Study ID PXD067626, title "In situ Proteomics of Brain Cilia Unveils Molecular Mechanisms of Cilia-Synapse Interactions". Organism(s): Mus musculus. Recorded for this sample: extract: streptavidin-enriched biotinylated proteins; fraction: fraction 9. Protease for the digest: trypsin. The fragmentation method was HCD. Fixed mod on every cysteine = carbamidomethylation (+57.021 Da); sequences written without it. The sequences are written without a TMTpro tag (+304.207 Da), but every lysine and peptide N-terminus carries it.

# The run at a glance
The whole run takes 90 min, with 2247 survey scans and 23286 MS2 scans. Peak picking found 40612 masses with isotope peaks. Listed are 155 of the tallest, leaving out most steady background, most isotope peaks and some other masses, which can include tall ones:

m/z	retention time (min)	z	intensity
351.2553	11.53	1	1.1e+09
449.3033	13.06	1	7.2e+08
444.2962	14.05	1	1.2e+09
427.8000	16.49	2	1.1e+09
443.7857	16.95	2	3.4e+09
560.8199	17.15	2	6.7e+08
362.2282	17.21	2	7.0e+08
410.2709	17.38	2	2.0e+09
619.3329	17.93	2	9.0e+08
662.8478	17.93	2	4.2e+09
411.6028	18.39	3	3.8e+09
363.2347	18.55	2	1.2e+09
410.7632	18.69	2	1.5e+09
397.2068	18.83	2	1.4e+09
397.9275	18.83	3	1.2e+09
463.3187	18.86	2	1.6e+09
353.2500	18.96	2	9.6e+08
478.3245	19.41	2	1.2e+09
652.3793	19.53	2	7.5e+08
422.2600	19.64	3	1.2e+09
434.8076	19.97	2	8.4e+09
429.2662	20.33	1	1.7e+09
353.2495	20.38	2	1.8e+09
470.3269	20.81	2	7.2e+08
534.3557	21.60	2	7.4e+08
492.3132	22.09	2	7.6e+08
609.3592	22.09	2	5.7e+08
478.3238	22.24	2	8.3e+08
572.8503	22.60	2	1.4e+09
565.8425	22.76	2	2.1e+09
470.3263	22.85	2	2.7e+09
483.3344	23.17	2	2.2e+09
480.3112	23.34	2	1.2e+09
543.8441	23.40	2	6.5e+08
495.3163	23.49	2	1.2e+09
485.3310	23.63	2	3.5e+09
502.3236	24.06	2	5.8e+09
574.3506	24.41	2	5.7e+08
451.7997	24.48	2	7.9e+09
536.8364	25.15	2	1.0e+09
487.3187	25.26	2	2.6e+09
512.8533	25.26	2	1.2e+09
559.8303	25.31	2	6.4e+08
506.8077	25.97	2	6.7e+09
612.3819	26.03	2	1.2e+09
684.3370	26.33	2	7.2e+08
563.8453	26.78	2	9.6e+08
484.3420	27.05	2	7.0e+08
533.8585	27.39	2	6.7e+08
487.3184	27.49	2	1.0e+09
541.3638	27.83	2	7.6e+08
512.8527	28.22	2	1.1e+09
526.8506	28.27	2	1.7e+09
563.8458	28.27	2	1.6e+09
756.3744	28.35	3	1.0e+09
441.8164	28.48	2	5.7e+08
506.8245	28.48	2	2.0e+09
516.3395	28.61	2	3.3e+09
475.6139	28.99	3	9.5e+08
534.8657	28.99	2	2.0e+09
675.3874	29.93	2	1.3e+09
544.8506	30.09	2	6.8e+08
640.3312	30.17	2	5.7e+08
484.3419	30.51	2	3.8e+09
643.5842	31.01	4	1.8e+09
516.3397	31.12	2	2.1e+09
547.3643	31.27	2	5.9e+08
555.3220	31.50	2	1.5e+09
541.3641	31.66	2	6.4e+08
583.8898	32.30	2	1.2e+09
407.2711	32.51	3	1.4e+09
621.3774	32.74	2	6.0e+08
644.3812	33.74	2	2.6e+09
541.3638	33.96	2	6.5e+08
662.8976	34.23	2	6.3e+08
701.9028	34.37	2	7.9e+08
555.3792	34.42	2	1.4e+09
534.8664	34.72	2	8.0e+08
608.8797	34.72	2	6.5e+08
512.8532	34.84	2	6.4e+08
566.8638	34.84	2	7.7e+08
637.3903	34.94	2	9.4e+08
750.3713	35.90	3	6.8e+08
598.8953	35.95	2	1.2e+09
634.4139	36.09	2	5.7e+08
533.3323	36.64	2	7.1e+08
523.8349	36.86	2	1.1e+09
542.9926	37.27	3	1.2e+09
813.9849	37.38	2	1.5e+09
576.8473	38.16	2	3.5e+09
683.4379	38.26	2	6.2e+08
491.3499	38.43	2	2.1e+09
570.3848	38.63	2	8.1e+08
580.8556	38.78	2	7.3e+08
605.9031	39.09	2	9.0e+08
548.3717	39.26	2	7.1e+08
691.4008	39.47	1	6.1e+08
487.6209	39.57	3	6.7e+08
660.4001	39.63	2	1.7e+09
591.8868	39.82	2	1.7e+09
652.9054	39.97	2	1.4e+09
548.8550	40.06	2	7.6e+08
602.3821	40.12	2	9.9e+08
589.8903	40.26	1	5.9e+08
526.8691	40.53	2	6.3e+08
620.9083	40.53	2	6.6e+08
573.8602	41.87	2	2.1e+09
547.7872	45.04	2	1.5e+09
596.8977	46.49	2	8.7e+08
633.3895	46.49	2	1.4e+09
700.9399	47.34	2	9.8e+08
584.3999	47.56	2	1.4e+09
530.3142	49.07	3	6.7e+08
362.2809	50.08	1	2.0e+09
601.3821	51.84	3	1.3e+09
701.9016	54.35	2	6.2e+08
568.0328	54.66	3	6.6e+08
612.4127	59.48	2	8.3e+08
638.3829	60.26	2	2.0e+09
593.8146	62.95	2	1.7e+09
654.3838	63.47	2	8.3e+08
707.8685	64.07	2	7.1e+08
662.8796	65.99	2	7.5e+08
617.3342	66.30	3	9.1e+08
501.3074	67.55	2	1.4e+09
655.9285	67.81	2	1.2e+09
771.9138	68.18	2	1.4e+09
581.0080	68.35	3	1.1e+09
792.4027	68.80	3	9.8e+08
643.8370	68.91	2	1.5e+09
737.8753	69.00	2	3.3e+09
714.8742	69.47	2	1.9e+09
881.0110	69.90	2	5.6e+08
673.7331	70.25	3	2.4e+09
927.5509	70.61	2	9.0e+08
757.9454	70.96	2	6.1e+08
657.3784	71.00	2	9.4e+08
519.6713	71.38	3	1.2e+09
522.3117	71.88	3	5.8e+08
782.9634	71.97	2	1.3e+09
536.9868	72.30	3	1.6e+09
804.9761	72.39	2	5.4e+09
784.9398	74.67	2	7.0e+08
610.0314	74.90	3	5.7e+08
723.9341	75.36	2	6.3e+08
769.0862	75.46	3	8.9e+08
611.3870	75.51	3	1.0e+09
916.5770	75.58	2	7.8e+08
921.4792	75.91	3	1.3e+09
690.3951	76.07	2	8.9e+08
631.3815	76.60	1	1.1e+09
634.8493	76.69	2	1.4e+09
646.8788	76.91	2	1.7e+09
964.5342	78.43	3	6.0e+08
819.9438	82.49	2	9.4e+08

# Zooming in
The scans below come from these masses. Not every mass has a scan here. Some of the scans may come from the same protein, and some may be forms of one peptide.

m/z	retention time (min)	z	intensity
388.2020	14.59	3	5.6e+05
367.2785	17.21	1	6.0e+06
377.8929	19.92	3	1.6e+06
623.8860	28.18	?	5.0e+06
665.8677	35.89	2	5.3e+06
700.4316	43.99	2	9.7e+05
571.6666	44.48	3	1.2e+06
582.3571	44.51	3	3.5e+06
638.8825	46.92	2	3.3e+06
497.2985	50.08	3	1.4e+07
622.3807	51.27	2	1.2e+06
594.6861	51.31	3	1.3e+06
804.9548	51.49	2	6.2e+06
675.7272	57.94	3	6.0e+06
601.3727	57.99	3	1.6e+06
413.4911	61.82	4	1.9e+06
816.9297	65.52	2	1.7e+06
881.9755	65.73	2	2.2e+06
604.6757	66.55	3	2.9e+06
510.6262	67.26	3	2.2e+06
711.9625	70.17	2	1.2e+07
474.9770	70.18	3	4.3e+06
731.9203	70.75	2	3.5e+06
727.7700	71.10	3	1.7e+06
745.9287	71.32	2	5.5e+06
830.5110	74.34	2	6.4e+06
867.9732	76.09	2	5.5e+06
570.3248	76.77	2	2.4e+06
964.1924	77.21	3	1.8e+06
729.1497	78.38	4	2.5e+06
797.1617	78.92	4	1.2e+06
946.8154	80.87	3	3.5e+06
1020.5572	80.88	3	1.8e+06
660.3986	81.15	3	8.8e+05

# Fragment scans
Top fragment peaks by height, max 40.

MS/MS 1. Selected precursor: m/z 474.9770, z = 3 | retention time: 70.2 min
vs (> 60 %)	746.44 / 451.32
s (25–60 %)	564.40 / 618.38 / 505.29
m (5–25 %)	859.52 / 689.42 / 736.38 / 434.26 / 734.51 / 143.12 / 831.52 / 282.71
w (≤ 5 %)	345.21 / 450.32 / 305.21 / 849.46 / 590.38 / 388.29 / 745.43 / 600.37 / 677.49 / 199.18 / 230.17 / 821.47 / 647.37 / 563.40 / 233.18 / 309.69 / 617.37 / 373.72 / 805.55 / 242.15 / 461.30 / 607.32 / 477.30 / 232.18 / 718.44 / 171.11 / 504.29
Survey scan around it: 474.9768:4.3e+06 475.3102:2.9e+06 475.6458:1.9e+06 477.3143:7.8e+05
Proposed peptides:
#1 EALAGLLK 99%
Peak annotations: 746.44: b5; 451.32: y1; 564.40: y2; 618.38: b3; 505.29: b2; 859.52: b6; 689.42: b4; 434.26: b1; 734.51: y4; 143.12: int. GL-28; 831.52: a6; 282.71: y2^2; 305.21: tag ion; 590.38: a3; 600.37: b3-18; 677.49: y3; 805.55: y5; 242.15: int. LAG; 477.30: a2; 718.44: a5; 171.11: int. GL

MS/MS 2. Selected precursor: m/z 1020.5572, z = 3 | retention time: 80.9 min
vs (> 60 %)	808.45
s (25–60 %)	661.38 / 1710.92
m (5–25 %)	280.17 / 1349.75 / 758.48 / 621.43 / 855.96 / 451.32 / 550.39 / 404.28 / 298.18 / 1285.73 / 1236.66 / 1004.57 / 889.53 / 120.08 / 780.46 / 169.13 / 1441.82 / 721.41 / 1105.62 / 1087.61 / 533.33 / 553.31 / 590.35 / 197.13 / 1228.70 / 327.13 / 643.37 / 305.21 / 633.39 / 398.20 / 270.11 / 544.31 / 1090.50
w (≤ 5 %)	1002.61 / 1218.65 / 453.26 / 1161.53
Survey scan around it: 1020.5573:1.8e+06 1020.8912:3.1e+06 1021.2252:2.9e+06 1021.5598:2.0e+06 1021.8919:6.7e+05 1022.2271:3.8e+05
Proposed peptides:
#1 VEGAFPVTMLPGDGVGPELMHAVK 99%
Peak annotations: 808.45: b5; 661.38: b4; 1710.92: y14; 280.17: int. PVT-18; 1349.75: b10; 758.48: y4; 621.43: y3; 855.96: y14^2; 451.32: y1; 550.39: y2; 404.28: b1; 298.18: int. PVT; 1285.73: y9; 1236.66: b9; 1004.57: b7; 889.53: y5; 120.08: imm. F; 780.46: a5; 169.13: int. PV-28; 1441.82: y11; 721.41: y11^2; 1105.62: b8; 1087.61: b8-18; 533.33: b2; 590.35: b3; 197.13: int. PV; 1228.70: y8; 327.13: int. PGDG; 643.37: y9^2; 305.21: tag ion; 633.39: a4; 270.11: int. PGD; 1002.61: y6; 1218.65: b9-18

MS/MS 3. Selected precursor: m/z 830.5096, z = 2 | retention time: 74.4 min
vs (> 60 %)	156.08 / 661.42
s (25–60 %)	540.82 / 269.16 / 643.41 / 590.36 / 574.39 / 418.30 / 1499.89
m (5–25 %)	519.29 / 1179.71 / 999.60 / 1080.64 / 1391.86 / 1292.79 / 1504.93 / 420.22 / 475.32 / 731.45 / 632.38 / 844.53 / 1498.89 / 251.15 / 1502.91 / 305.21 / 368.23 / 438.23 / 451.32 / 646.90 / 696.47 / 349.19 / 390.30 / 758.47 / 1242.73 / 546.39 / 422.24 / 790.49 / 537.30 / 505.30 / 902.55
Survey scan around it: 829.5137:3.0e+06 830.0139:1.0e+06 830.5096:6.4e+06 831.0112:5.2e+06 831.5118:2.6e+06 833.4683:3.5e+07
Proposed peptides:
#1 LGVSPPPGAVLVLH 99%
Peak annotations: 156.08: y1; 661.42: b4; 269.16: y2; 643.41: b4-18; 574.39: b3; 418.30: b1; 519.29: int. PPPGAV; 1179.71: b10; 999.60: y10; 1080.64: b9; 1391.86: b12; 1292.79: b11; 1504.93: b13; 420.22: int. PPPGA; 475.32: b2; 251.15: y2-18; 305.21: tag ion; 368.23: y3; 349.19: int. PPPG; 390.30: a1; 758.47: b5; 1242.73: y13; 546.39: a3; 422.24: int. PPGAV; 902.55: y9

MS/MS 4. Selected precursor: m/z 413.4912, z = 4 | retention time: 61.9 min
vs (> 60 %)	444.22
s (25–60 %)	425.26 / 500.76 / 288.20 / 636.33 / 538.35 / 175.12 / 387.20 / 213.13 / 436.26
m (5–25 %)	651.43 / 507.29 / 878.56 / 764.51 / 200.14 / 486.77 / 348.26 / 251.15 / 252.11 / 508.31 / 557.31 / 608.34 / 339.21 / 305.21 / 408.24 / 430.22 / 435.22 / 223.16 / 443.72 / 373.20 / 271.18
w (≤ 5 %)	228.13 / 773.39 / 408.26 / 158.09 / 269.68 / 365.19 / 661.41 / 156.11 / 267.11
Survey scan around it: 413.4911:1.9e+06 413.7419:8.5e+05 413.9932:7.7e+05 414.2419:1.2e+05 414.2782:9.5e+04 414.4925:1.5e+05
Proposed peptides:
#1 MAEHNLLLHLR 99%
Peak annotations: 444.22: b5^2; 425.26: y3; 500.76: b6^2; 288.20: y2; 636.33: b3; 538.35: y4; 175.12: y1; 387.20: b4^2; 213.13: y3^2; 436.26: b1; 651.43: y5; 507.29: b2; 878.56: y7; 764.51: y6; 200.14: int. NL-28; 251.15: int. LH; 252.11: int. HN; 508.31: y8^2; 557.31: b7^2; 339.21: y8^3; 305.21: tag ion; 408.24: y3-17; 435.22: b5-18^2; 223.16: int. LH-28; 271.18: y2-17; 228.13: int. NL; 773.39: b4; 408.26: a1; 158.09: y1-17; 269.68: y4^2; 365.19: int. HNL; 267.11: int. EH

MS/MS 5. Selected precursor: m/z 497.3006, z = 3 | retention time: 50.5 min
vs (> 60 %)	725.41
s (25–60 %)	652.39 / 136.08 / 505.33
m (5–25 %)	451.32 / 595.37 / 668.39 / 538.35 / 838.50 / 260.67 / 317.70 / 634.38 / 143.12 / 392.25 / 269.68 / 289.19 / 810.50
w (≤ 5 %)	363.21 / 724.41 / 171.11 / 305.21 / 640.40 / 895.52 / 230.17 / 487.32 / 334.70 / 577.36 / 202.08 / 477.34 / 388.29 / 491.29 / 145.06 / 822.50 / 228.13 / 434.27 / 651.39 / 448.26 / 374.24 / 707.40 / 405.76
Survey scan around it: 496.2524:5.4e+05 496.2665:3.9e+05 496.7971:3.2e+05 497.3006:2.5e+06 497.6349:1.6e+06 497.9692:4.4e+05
Proposed peptides:
#1 SLYGLGGSK 99%
Peak annotations: 725.41: b4; 652.39: y4; 136.08: imm. Y; 505.33: b2; 451.32: y1; 595.37: y3; 668.39: b3; 538.35: y2; 838.50: b5; 260.67: y2-18^2; 317.70: y4-18^2; 634.38: y4-18; 143.12: int. GL-28; 392.25: b1; 269.68: y2^2; 289.19: y3-18^2; 810.50: a5; 171.11: int. GL; 305.21: tag ion; 640.40: a3; 895.52: b6; 487.32: b2-18; 577.36: y3-18; 202.08: int. GGS; 477.34: a2; 491.29: prec-18^3; 145.06: int. GS; 822.50: y6; 228.13: int. GLG; 374.24: y5-18^2; 707.40: b4-18

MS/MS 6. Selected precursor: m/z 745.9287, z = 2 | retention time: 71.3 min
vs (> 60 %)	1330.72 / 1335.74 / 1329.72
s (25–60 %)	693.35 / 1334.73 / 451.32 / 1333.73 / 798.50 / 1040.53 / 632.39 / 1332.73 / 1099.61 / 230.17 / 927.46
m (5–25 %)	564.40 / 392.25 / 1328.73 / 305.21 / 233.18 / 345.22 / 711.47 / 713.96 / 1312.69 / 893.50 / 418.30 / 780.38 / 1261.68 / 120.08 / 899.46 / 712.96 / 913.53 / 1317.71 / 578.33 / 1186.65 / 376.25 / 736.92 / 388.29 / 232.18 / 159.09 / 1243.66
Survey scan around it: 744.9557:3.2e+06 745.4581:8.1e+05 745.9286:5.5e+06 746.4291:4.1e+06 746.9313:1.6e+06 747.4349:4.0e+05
Proposed peptides:
#1 SWDSFLK 99%
Peak annotations: 693.35: b3; 451.32: y1; 798.50: y4; 1040.53: b6; 1099.61: y6; 927.46: b5; 564.40: y2; 392.25: b1; 305.21: tag ion; 711.47: y3; 780.38: b4; 120.08: imm. F; 899.46: a5; 913.53: y5; 578.33: b2; 736.92: prec-18^2; 159.09: imm. W

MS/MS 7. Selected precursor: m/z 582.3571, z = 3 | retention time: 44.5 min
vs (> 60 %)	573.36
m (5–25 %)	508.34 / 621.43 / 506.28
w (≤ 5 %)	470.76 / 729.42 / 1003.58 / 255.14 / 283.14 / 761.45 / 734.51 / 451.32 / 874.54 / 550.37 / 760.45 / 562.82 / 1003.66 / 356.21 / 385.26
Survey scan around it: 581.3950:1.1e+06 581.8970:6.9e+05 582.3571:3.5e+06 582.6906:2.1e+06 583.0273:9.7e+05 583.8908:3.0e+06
Proposed peptides:
#1 VHTSPNAIIGK 99%
Peak annotations: 508.34: y2; 621.43: y3; 506.28: b7^2; 470.76: b6^2; 729.42: b4; 734.51: y4; 451.32: y1; 562.82: b8^2; 356.21: b4-18^2

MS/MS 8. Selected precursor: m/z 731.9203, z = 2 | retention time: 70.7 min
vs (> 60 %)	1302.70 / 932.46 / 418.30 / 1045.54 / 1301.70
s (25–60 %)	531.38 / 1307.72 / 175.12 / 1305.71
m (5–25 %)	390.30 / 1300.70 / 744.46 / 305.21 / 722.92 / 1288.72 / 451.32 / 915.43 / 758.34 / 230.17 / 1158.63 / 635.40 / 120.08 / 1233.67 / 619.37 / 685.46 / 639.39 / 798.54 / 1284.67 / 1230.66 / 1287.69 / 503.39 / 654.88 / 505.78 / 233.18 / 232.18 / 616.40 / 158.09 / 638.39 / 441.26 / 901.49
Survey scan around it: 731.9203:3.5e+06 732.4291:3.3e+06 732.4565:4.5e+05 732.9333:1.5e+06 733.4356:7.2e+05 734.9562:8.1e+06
Proposed peptides:
#1 IIPGIGNFGDR 99%
Peak annotations: 932.46: y9; 418.30: b1; 1045.54: y10; 531.38: b2; 175.12: y1; 390.30: a1; 305.21: tag ion; 722.92: prec-18^2; 1288.72: b10; 915.43: y9-17; 120.08: imm. F; 685.46: b4; 798.54: b5; 503.39: a2; 158.09: y1-17

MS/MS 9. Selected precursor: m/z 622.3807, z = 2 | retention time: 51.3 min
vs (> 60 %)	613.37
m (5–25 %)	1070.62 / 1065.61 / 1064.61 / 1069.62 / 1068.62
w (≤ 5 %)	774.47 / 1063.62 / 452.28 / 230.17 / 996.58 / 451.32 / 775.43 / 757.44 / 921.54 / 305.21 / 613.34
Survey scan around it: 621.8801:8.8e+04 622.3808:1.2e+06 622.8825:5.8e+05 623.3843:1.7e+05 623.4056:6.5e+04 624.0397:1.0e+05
Proposed peptides: unidentified

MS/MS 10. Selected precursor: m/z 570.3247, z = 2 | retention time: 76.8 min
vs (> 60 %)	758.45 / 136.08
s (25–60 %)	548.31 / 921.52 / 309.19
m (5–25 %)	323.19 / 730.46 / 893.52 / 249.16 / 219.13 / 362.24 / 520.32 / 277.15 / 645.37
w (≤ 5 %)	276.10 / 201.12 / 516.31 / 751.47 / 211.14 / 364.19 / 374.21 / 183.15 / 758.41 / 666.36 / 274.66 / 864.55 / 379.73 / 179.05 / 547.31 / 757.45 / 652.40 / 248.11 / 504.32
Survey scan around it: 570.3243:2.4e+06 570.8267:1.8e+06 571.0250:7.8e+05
Proposed peptides:
#1 GWPLYLS 98%
Peak annotations: 758.45: b4; 136.08: imm. Y; 548.31: b2; 921.52: b5; 730.46: a4; 893.52: a5; 249.16: int. LY-28; 219.13: y2; 362.24: b1; 520.32: a2; 277.15: int. LY; 645.37: b3; 201.12: y2-18; 211.14: int. PL; 364.19: y3-18; 374.21: int. PLY; 183.15: int. PL-28

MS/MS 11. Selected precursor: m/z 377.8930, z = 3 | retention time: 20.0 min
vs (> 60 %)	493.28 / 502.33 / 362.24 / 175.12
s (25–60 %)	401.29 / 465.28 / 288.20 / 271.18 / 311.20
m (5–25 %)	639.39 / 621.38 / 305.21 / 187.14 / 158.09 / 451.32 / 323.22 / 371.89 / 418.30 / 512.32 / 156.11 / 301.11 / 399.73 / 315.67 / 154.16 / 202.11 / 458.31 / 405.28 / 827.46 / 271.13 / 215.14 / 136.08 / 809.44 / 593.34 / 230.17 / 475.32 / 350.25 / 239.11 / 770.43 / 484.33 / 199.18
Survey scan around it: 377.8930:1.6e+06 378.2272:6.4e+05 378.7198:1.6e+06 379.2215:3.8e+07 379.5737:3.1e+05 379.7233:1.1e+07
Proposed peptides:
#1 GMHTIIR 99%
Peak annotations: 493.28: b2; 502.33: y4; 362.24: b1; 175.12: y1; 401.29: y3; 465.28: a2; 288.20: y2; 271.18: y2-17; 311.20: y5-18^2; 639.39: y5; 621.38: y5-18; 305.21: tag ion; 187.14: int. TI-28; 158.09: y1-17; 371.89: prec-18^3; 315.67: b3^2; 215.14: int. TI; 239.11: int. HT; 770.43: y6; 484.33: y4-18

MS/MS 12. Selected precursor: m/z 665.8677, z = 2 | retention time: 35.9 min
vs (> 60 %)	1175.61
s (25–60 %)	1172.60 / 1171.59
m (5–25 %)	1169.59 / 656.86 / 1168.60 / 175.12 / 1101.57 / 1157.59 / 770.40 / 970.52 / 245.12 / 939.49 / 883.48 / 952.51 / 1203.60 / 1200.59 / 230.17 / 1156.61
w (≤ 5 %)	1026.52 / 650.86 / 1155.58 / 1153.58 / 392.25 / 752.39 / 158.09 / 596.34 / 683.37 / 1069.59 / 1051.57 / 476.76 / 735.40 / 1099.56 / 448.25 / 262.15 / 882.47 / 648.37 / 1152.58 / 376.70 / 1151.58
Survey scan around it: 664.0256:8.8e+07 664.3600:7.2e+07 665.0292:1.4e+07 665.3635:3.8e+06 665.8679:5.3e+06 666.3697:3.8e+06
Proposed peptides:
#1 SGFSSISVSR 99%
Peak annotations: 656.86: prec-18^2; 175.12: y1; 770.40: b5; 970.52: b7; 245.12: y2-17; 939.49: y9; 883.48: b6; 952.51: b7-18; 1156.61: b9; 392.25: b1; 752.39: b5-18; 158.09: y1-17; 596.34: b3; 683.37: b4; 1069.59: b8; 1051.57: b8-18; 735.40: y7; 448.25: y4; 262.15: y2; 882.47: y8; 648.37: y6

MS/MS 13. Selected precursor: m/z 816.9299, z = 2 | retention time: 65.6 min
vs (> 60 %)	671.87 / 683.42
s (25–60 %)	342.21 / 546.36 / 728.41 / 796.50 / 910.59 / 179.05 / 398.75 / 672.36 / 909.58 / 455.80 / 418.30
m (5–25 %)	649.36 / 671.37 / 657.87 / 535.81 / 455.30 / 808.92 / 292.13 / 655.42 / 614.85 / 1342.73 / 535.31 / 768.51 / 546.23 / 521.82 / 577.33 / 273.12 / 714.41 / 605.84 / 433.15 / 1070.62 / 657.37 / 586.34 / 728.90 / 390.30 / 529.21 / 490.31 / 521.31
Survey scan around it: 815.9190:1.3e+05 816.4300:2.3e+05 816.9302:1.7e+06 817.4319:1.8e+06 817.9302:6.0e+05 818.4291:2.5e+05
Proposed peptides:
#1 IQHILCTGNLC 99%
Peak annotations: 683.42: b3; 546.36: b2; 796.50: b4; 179.05: y1; 909.58: b5; 418.30: b1; 671.37: b9^2; 455.30: b5^2; 292.13: y2; 655.42: a3; 535.31: b6^2; 768.51: a4; 546.23: y5-18; 273.12: int. TGN; 433.15: int. CTGN; 390.30: a1

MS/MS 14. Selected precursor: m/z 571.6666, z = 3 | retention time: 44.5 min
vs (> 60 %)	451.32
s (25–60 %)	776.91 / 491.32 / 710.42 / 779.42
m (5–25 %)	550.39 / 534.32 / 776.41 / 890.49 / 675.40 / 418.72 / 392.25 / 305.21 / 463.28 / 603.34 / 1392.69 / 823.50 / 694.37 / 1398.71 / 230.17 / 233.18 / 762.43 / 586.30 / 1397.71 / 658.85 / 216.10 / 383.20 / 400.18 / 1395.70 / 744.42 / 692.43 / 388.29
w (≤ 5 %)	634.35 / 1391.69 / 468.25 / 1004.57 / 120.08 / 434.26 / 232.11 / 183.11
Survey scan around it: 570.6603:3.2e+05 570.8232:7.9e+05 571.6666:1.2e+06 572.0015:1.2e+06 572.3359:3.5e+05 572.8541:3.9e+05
Proposed peptides:
#1 SVPSSQLCVK 99%
Peak annotations: 451.32: y1; 491.32: b2; 710.42: y3; 550.39: y2; 890.49: b6; 675.40: b4; 392.25: b1; 305.21: tag ion; 823.50: y4; 762.43: b5; 216.10: int. SQ; 400.18: int. PSSQ; 744.42: b5-18

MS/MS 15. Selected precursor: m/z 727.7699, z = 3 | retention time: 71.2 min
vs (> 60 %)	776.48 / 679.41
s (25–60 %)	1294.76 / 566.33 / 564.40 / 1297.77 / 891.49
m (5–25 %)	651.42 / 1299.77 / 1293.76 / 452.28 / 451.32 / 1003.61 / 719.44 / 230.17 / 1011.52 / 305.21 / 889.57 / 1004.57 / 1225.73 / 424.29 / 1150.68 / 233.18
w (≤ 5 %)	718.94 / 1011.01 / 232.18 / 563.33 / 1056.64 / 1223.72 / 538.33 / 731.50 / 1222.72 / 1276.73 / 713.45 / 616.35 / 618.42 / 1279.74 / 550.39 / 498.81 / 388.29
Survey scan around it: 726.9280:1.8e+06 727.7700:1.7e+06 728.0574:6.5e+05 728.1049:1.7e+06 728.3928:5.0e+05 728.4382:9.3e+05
Proposed peptides:
#1 IVTIHQEPFVYVK 90%
Peak annotations: 451.32: y1; 305.21: tag ion; 563.33: b7^2; 1056.64: y6; 1223.72: b8+i; 731.50: b4; 1222.72: b8; 713.45: y3; 618.42: b3; 550.39: y2; 498.81: b6^2

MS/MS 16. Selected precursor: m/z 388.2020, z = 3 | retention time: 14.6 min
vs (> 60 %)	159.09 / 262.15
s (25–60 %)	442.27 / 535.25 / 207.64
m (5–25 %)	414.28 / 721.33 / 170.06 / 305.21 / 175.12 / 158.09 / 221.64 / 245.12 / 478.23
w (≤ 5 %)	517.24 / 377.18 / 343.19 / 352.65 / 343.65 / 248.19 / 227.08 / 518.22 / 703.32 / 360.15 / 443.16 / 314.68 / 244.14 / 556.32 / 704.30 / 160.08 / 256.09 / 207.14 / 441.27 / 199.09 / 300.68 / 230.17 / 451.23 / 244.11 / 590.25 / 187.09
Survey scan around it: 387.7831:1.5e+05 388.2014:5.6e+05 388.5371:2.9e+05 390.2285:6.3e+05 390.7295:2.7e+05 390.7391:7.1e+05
Proposed peptides:
#1 HWGTDSR 99%
Peak annotations: 159.09: imm. W; 262.15: y2; 442.27: b1; 535.25: y5; 414.28: a1; 721.33: y6; 305.21: tag ion; 175.12: y1; 158.09: y1-17; 221.64: b1^2; 245.12: y2-17; 478.23: y4; 517.24: y5-18; 377.18: y3; 343.19: b3^2; 352.65: y6-17^2; 518.22: y5-17; 703.32: y6-18; 360.15: y3-17; 314.68: b2^2; 244.14: y2-18; 704.30: y6-17; 451.23: b5^2; 244.11: int. WG

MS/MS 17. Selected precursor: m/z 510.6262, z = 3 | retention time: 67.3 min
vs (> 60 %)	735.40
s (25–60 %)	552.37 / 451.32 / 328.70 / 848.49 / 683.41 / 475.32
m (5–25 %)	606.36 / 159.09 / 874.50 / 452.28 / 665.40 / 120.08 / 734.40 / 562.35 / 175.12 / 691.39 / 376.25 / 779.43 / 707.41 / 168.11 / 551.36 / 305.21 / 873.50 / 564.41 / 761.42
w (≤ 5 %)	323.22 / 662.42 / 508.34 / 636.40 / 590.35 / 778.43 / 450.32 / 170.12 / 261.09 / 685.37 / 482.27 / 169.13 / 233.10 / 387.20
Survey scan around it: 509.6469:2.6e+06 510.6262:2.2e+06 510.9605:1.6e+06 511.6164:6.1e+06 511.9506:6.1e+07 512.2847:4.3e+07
Proposed peptides: unknown

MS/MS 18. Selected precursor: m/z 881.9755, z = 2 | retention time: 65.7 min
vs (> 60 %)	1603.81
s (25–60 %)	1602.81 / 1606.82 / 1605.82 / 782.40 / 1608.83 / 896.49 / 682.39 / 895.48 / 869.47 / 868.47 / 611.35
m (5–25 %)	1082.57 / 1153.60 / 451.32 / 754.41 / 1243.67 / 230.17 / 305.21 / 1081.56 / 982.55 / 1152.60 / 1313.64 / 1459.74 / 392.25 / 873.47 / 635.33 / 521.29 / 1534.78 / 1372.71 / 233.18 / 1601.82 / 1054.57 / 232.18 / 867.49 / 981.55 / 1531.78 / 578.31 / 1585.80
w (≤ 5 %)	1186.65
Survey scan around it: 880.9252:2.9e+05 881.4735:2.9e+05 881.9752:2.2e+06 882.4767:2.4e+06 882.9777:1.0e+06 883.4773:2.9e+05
Proposed peptides:
#1 SEGGFIWACK 99%
Peak annotations: 782.40: b5; 896.49: b6+i; 682.39: y3; 895.48: b6; 869.47: y4+i; 868.47: y4; 611.35: y2; 451.32: y1; 754.41: a5; 305.21: tag ion; 1081.56: b7; 1152.60: b8; 392.25: b1; 635.33: b4; 521.29: b2; 867.49: a6; 981.55: y5; 578.31: b3

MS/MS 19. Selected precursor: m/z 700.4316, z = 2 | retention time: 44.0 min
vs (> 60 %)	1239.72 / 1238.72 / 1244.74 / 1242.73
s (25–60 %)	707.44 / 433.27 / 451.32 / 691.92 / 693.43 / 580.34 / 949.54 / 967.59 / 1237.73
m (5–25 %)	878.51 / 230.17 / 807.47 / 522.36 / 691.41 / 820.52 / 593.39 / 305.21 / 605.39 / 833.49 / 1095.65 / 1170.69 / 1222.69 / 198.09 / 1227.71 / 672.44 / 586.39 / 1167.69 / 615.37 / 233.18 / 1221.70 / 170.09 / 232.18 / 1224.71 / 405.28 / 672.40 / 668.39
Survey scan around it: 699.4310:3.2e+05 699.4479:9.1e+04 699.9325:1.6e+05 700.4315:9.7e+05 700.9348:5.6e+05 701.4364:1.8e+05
Proposed peptides:
#1 QFINAAK 99%
Peak annotations: 707.44: y4; 433.27: b1; 451.32: y1; 691.92: prec-17^2; 693.43: b3; 580.34: b2; 949.54: b6; 967.59: y6; 878.51: b5; 807.47: b4; 522.36: y2; 820.52: y5; 593.39: y3; 305.21: tag ion; 405.28: a1

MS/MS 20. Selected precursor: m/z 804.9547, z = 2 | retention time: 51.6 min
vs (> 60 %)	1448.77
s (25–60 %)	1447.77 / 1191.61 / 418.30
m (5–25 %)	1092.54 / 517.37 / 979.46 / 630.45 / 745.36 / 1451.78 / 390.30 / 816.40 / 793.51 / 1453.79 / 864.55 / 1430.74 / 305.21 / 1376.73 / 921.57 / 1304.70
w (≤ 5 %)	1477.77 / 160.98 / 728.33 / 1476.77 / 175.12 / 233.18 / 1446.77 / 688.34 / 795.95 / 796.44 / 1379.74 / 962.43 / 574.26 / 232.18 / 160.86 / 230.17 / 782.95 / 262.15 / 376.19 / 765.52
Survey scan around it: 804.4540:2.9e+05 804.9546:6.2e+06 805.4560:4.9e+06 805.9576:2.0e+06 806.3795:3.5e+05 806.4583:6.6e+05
Proposed peptides:
#1 LVIYAGPNTNSR 99%
Peak annotations: 1191.61: y11; 418.30: b1; 1092.54: y10; 517.37: b2; 979.46: y9; 630.45: b3; 745.36: y7; 390.30: a1; 816.40: y8; 793.51: b4; 864.55: b5; 305.21: tag ion; 921.57: b6; 728.33: y7-17; 175.12: y1; 688.34: y6; 795.95: prec-18^2; 796.44: prec-17^2; 962.43: y9-17; 574.26: y5-17; 262.15: y2; 376.19: y3; 765.52: a4

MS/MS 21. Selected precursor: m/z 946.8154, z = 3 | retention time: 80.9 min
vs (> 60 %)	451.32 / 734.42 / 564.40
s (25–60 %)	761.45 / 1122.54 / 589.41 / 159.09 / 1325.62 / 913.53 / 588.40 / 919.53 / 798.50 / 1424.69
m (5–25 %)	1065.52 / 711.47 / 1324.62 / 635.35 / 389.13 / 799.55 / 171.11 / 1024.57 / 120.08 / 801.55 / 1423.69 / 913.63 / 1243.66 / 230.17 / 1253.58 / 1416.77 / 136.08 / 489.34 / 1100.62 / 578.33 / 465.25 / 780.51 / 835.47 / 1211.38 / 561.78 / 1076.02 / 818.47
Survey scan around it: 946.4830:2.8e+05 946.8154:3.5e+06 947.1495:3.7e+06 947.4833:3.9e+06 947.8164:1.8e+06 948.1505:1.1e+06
Compared with scan 6, the neutral mass is about 1347.58 Da heavier. Recurring here: scan 6's y1, y2, y3, y4 and y5.
Proposed peptides:
#1 CLGVTDDGMAVATGSWDSFLK 99%
Peak annotations: 451.32: y1; 734.42: b4; 564.40: y2; 1122.54: b8; 159.09: imm. W; 1325.62: b10+i; 913.53: y5; 798.50: y4; 1065.52: b7; 711.47: y3; 1324.62: b10; 635.35: b3; 389.13: int. TDDG; 171.11: int. LG; 120.08: imm. F; 1423.69: b11; 1243.66: y8; 1253.58: b9; 578.33: b2; 465.25: b1; 835.47: b5

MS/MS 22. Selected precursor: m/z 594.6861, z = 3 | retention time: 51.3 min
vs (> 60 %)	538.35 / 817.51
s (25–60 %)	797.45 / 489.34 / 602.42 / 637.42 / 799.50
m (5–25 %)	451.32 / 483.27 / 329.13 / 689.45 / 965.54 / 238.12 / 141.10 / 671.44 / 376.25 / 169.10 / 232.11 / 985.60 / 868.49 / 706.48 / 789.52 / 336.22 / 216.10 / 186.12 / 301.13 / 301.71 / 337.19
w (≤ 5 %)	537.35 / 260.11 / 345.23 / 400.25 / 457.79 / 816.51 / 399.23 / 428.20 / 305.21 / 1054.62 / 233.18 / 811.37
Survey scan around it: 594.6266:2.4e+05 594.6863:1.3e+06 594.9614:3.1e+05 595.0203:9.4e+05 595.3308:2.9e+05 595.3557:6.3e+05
Proposed peptides:
#1 AILSQPACVSK 99%
Peak annotations: 538.35: y2; 817.51: b5; 797.45: y4; 489.34: b2; 602.42: b3; 637.42: y3; 799.50: b5-18; 451.32: y1; 483.27: y6^2; 329.13: int. PAC; 689.45: b4; 965.54: y6; 141.10: int. PA-28; 671.44: b4-18; 376.25: b1; 169.10: int. PA; 232.11: int. CV-28; 985.60: b7; 868.49: y5; 789.52: a5; 216.10: int. SQ; 260.11: int. CV; 399.23: y4^2; 428.20: int. PACV; 305.21: tag ion

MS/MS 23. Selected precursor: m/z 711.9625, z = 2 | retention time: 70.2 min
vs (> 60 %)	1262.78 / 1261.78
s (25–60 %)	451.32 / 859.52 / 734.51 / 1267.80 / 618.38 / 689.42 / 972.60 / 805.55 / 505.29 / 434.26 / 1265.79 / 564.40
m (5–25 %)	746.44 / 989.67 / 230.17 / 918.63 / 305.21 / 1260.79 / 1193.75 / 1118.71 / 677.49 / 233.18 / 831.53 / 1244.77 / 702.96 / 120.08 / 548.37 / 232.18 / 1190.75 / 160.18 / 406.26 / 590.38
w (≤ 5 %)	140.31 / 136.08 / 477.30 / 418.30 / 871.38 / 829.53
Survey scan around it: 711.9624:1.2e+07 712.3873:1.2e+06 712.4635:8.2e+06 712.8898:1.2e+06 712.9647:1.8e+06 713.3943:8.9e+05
Same neutral mass as scan 1, in a different charge state and at about the same time. Shared peaks include scan 1's b4, b5, b6, y1, y2, y3, y4 and y5.
Proposed peptides:
#1 EALAGLLK 99%
Peak annotations: 451.32: y1; 859.52: b6; 734.51: y4; 618.38: b3; 689.42: b4; 972.60: b7; 805.55: y5; 505.29: b2; 434.26: b1; 564.40: y2; 746.44: b5; 989.67: y7; 918.63: y6; 305.21: tag ion; 677.49: y3; 831.53: a6; 702.96: prec-18^2; 406.26: a1; 590.38: a3; 477.30: a2

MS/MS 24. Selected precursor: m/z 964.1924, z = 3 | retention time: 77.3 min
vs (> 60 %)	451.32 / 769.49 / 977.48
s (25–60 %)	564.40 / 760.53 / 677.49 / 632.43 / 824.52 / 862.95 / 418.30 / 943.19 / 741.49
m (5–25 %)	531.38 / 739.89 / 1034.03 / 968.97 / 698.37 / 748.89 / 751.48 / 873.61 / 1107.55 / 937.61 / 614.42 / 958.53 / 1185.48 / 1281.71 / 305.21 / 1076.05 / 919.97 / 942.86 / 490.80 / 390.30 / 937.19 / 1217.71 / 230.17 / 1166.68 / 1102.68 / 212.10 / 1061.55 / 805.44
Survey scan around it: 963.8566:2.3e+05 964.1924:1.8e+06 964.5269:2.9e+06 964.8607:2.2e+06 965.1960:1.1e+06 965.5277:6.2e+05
Proposed peptides:
#1 IITHPNFNGN(-17.03)TLDNDIM(+15.99)LIK 65%
#2 IITHPNFN(-17.03)GNTLDNDIM(+15.99)LIK 10%
#3 anything else 25%
Too few site-determining ions to place the modification firmly.
Peak annotations for the leading candidate: 451.32: y1; 769.49: b4; 977.48: b15^2; 564.40: y2; 760.53: y4-64; 677.49: y3; 632.43: b3; 824.52: y4; 862.95: b13^2; 418.30: b1; 943.19: prec-64^3+i; 741.49: a4; 531.38: b2; 739.89: b11-18^2; 1034.03: b16^2; 968.97: b15-17^2; 698.37: b10^2; 748.89: b11^2; 751.48: b4-18; 873.61: y5-64; 1107.55: b17^2; 937.61: y5; 614.42: b3-18; 958.53: prec-17^3; 1281.71: y8; 305.21: tag ion; 919.97: b14^2; 942.86: prec-64^3; 490.80: b6^2; 390.30: a1; 1217.71: y8-64; 1166.68: y7; 1102.68: y7-64; 212.10: int. PN; 1061.55: y16^2; 805.44: b12^2

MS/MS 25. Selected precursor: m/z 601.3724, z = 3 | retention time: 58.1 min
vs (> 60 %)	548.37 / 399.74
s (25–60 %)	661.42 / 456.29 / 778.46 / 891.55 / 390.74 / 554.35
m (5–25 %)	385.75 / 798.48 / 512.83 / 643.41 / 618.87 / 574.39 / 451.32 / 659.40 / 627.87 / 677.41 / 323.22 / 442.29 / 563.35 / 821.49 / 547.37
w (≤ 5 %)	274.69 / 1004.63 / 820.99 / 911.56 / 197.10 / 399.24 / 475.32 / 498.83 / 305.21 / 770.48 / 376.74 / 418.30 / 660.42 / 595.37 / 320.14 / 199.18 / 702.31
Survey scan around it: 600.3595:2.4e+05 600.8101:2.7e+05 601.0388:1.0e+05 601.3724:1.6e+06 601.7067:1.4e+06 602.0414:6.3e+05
Proposed peptides:
#1 LGVSHIITEPK 99%
Peak annotations: 548.37: y2; 399.74: b5^2; 661.42: b4; 456.29: b6^2; 778.46: y4; 891.55: y5; 390.74: b5-18^2; 554.35: b8-18^2; 798.48: b5; 512.83: b7^2; 643.41: b4-18; 618.87: b9-18^2; 574.39: b3; 451.32: y1; 659.40: y3-18; 627.87: b9^2; 677.41: y3; 563.35: b8^2; 274.69: y2^2; 1004.63: y6; 911.56: b6; 475.32: b2; 305.21: tag ion; 770.48: a5; 418.30: b1; 595.37: prec-18^3

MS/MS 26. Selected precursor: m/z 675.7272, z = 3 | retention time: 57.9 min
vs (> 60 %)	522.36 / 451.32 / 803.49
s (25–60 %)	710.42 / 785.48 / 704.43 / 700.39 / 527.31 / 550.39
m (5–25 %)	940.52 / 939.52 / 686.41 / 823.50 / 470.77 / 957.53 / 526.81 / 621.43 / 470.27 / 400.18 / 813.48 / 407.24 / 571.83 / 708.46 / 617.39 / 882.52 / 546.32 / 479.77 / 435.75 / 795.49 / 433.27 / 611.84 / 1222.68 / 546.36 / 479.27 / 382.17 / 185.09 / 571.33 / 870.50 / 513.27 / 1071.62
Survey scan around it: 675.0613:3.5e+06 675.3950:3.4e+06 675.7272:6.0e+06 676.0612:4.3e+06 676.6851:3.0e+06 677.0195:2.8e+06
Compared with scan 14, this peptide measures about 312.18 Da heavier. The peaks in common include that scan's y1, y2, y3 and y4. Shifted by that mass: that scan's b1 to 704.43 (b4 here), b2 to 803.49 (b5 here).
Proposed peptides:
#1 QLASVPSSQLCVK 99%
Peak annotations: 451.32: y1; 803.49: b5; 710.42: y3; 785.48: b5-18; 704.43: b4; 550.39: y2; 686.41: b4-18; 823.50: y4; 470.27: y10^3; 400.18: int. PSSQ; 617.39: b3; 433.27: b1; 611.84: y8^2; 1222.68: y8; 546.36: b2; 185.09: int. PS; 513.27: int. PSSQL

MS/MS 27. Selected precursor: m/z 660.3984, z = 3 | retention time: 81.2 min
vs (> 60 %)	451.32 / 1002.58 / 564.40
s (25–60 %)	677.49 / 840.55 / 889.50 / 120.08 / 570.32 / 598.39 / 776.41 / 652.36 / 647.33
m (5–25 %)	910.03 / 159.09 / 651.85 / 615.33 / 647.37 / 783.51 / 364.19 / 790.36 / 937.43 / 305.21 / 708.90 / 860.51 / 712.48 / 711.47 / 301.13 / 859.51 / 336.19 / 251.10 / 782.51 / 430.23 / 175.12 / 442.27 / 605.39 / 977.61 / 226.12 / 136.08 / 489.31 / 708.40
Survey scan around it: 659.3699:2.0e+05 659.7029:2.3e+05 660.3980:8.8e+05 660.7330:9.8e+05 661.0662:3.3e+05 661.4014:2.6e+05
Proposed peptides:
#1 LNDELLHYILK 99%
Peak annotations: 451.32: y1; 1002.58: b6; 564.40: y2; 677.49: y3; 840.55: y4; 889.50: b5; 570.32: b7^2; 776.41: b4; 652.36: b8^2+i; 651.85: b8^2; 647.37: b3; 305.21: tag ion; 708.90: b9^2+i; 301.13: int. HY; 977.61: y5; 136.08: imm. Y; 489.31: y5^2; 708.40: b9^2

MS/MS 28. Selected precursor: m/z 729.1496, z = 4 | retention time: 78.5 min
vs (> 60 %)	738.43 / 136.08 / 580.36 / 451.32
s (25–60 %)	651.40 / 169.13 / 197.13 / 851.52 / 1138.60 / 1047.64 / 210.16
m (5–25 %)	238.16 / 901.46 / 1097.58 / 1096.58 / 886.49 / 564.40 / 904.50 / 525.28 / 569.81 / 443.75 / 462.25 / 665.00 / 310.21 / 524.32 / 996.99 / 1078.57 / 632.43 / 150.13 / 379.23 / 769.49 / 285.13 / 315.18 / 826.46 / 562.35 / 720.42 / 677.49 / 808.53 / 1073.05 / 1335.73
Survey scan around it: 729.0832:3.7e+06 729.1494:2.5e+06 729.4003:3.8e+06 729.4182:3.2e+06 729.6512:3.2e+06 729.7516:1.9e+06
Proposed peptides:
#1 IITHPNFNGNTLDNDIMLIK with a sodium ion in place of a proton (+21.982 Da) (unlocalised) 40%
#2 anything else 60%
Peak annotations: 451.32: y1; 564.40: y2; 996.99: b15^2; 632.43: b3; 769.49: b4; 677.49: y3; 808.53: y4; 1073.05: y16^2

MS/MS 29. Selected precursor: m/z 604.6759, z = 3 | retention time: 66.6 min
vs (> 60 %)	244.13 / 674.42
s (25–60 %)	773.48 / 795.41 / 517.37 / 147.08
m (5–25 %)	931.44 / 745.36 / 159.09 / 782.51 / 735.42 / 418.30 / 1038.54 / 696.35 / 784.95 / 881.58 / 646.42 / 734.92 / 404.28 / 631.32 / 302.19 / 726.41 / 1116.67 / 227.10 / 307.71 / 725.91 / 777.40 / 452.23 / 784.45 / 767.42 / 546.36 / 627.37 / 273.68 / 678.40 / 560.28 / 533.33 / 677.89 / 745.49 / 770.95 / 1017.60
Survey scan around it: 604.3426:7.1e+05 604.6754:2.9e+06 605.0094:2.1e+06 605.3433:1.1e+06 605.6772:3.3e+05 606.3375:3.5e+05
Proposed peptides:
#1 VLPPAVWNAEQQR 99%
Peak annotations: 517.37: b2; 931.44: y7; 745.36: y6; 159.09: imm. W; 782.51: b5; 881.58: b6; 404.28: b1; 631.32: y5; 560.28: y4

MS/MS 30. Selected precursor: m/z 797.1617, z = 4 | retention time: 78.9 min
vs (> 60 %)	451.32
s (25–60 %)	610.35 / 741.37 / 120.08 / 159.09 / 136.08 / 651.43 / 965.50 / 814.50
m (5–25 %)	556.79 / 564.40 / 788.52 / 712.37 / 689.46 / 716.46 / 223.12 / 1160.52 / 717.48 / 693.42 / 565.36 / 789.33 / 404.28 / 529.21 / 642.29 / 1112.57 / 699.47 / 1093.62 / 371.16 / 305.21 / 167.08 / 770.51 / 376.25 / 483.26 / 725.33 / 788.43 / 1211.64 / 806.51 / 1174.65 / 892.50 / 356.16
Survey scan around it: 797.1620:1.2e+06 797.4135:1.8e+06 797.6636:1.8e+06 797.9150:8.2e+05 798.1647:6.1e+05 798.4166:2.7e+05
Proposed peptides:
#1 AYAPSGNFVACGGLDNICSIYSLK 90%
Peak annotations: 451.32: y1; 610.35: b3; 120.08: imm. F; 136.08: imm. Y; 651.43: y3; 965.50: b7; 814.50: y4; 564.40: y2; 1112.57: b8; 305.21: tag ion; 376.25: b1; 1211.64: b9; 1174.65: y7; 356.16: int. PSGN

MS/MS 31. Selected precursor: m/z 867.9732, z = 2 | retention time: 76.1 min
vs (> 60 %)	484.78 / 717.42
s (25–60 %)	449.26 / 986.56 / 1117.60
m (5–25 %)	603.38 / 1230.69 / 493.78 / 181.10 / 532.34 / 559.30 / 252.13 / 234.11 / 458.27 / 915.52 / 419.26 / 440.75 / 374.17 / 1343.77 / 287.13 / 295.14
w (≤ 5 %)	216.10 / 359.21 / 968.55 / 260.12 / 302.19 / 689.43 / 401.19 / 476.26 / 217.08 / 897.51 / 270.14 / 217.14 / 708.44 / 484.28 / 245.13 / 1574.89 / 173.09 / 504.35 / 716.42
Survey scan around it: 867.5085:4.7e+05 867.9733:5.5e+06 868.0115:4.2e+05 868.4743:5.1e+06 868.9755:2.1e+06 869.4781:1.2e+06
Proposed peptides:
#1 NIANPTAMLLSATN 99%
Peak annotations: 717.42: b4; 986.56: b7; 1117.60: b8; 603.38: b3; 1230.69: b9; 532.34: b2; 252.13: int. PTA-18; 234.11: y2; 915.52: b6; 419.26: b1; 374.17: y4-18; 1343.77: b10; 287.13: y3-18; 216.10: y2-18; 968.55: b7-18; 260.12: int. SAT; 689.43: a4; 401.19: int. PTAM; 217.08: y2-17; 897.51: b6-18; 270.14: int. PTA; 217.14: int. ML-28; 245.13: int. ML; 173.09: int. TA; 504.35: a2

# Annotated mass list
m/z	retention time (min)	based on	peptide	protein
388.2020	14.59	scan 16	HWGTDSR	Gnb2 (or a close relative)
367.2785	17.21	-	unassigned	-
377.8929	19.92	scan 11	GMHTIIR	Uckl1
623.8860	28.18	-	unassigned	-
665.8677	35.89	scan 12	SGFSSISVSR	KRT6B of Homo sapiens (or a close relative), a contaminant
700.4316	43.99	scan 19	QFINAAK	Trypsin (P00761) of Sus scrofa, a contaminant
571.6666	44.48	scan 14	SVPSSQLCVK	Hectd4
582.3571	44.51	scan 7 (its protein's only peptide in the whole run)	VHTSPNAIIGK	Tgm1 (rests on one peptide)
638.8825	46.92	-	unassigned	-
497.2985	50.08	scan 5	SLYGLGGSK	KRT6B of Homo sapiens (or a close relative), a contaminant
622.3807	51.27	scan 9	unassigned	-
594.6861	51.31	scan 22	AILSQPACVSK	Hectd4
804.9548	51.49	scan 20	LVIYAGPNTNSR	Hectd4
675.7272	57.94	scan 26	QLASVPSSQLCVK	Hectd4
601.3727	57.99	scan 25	LGVSHIITEPK	Hectd4
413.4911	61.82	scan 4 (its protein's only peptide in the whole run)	MAEHNLLLHLR	Lactb2 (rests on one peptide)
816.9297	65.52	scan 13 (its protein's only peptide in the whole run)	IQHILCTGNLC	Vps29 (rests on one peptide)
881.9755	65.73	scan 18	SEGGFIWACK	Idh1
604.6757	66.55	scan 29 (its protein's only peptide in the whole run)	VLPPAVWNAEQQR	Sgip1 (rests on one peptide)
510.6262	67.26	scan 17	unassigned	-
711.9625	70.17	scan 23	EALAGLLK	Macf1
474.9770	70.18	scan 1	EALAGLLK	Macf1
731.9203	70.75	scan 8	IIPGIGNFGDR	Uckl1
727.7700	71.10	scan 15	IVTIHQEPFVYVK	Grin1
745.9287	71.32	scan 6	SWDSFLK	Gnb2 (or a close relative)
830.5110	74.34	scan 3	LGVSPPPGAVLVLH	Hectd4
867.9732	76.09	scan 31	NIANPTAMLLSATN	Idh3b
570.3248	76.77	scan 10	GWPLYLS	Idh1
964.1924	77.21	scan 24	IITHPNFNGN(-17.03)TLDNDIM(+15.99)LIK (uncertain)	Trypsin (P00761) of Sus scrofa, a contaminant, if the peptide is right
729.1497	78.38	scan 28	IITHPNFNGNTLDNDIMLIK with a sodium ion in place of a proton (+21.982 Da) (unlocalised) (only a guess)	Trypsin (P00761) of Sus scrofa, a contaminant, if the peptide is right
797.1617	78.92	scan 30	AYAPSGNFVACGGLDNICSIYSLK	Gnb2
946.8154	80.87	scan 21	CLGVTDDGMAVATGSWDSFLK	Gnb2 (or a close relative)
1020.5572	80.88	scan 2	VEGAFPVTMLPGDGVGPELMHAVK	Idh3b
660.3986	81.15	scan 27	LNDELLHYILK	Hectd4

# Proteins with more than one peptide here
- Scans 2 and 31: 2 peptides of Isocitrate dehydrogenase [NAD] subunit, mitochondrial (Idh3b, Q91VA7). These scans cover residues 44-67 and 317-330 of its 384 residues.
- Scans 3, 14, 20, 22, 25, 26 and 27: 7 peptides of HECT domain E3 ubiquitin protein ligase 4 (Hectd4, E9Q2E4). These scans cover residues 640-650, 837-847, 1111-1122, 1822-1832, 3098-3111 and 4035-4047 of its 4418 residues.
- Scans 5 and 12: 2 peptides of Keratin, type II cytoskeletal 6B (KRT6B, P04259, Homo sapiens), a common contaminant. These scans cover residues 31-40 and 60-68 of its 564 residues.
- Scans 6, 16, 21 and 30: 4 peptides of Guanine nucleotide-binding protein G(I)/G(S)/G(T) subunit beta-2 (Gnb2, P62880). These scans cover residues 62-68, 104-127 and 317-337 of its 340 residues. 3 of the peptides could also come from a close relative.
- Scans 8 and 11: 2 peptides of Uridine-cytidine kinase-like 1 (Uckl1, Q91YL3). These scans cover residues 335-341 and 518-528 of its 548 residues.
- Scans 10 and 18: 2 peptides of Isocitrate dehydrogenase [NADP] cytoplasmic (Idh1, O88844). These scans cover residues 204-210 and 261-270 of its 414 residues.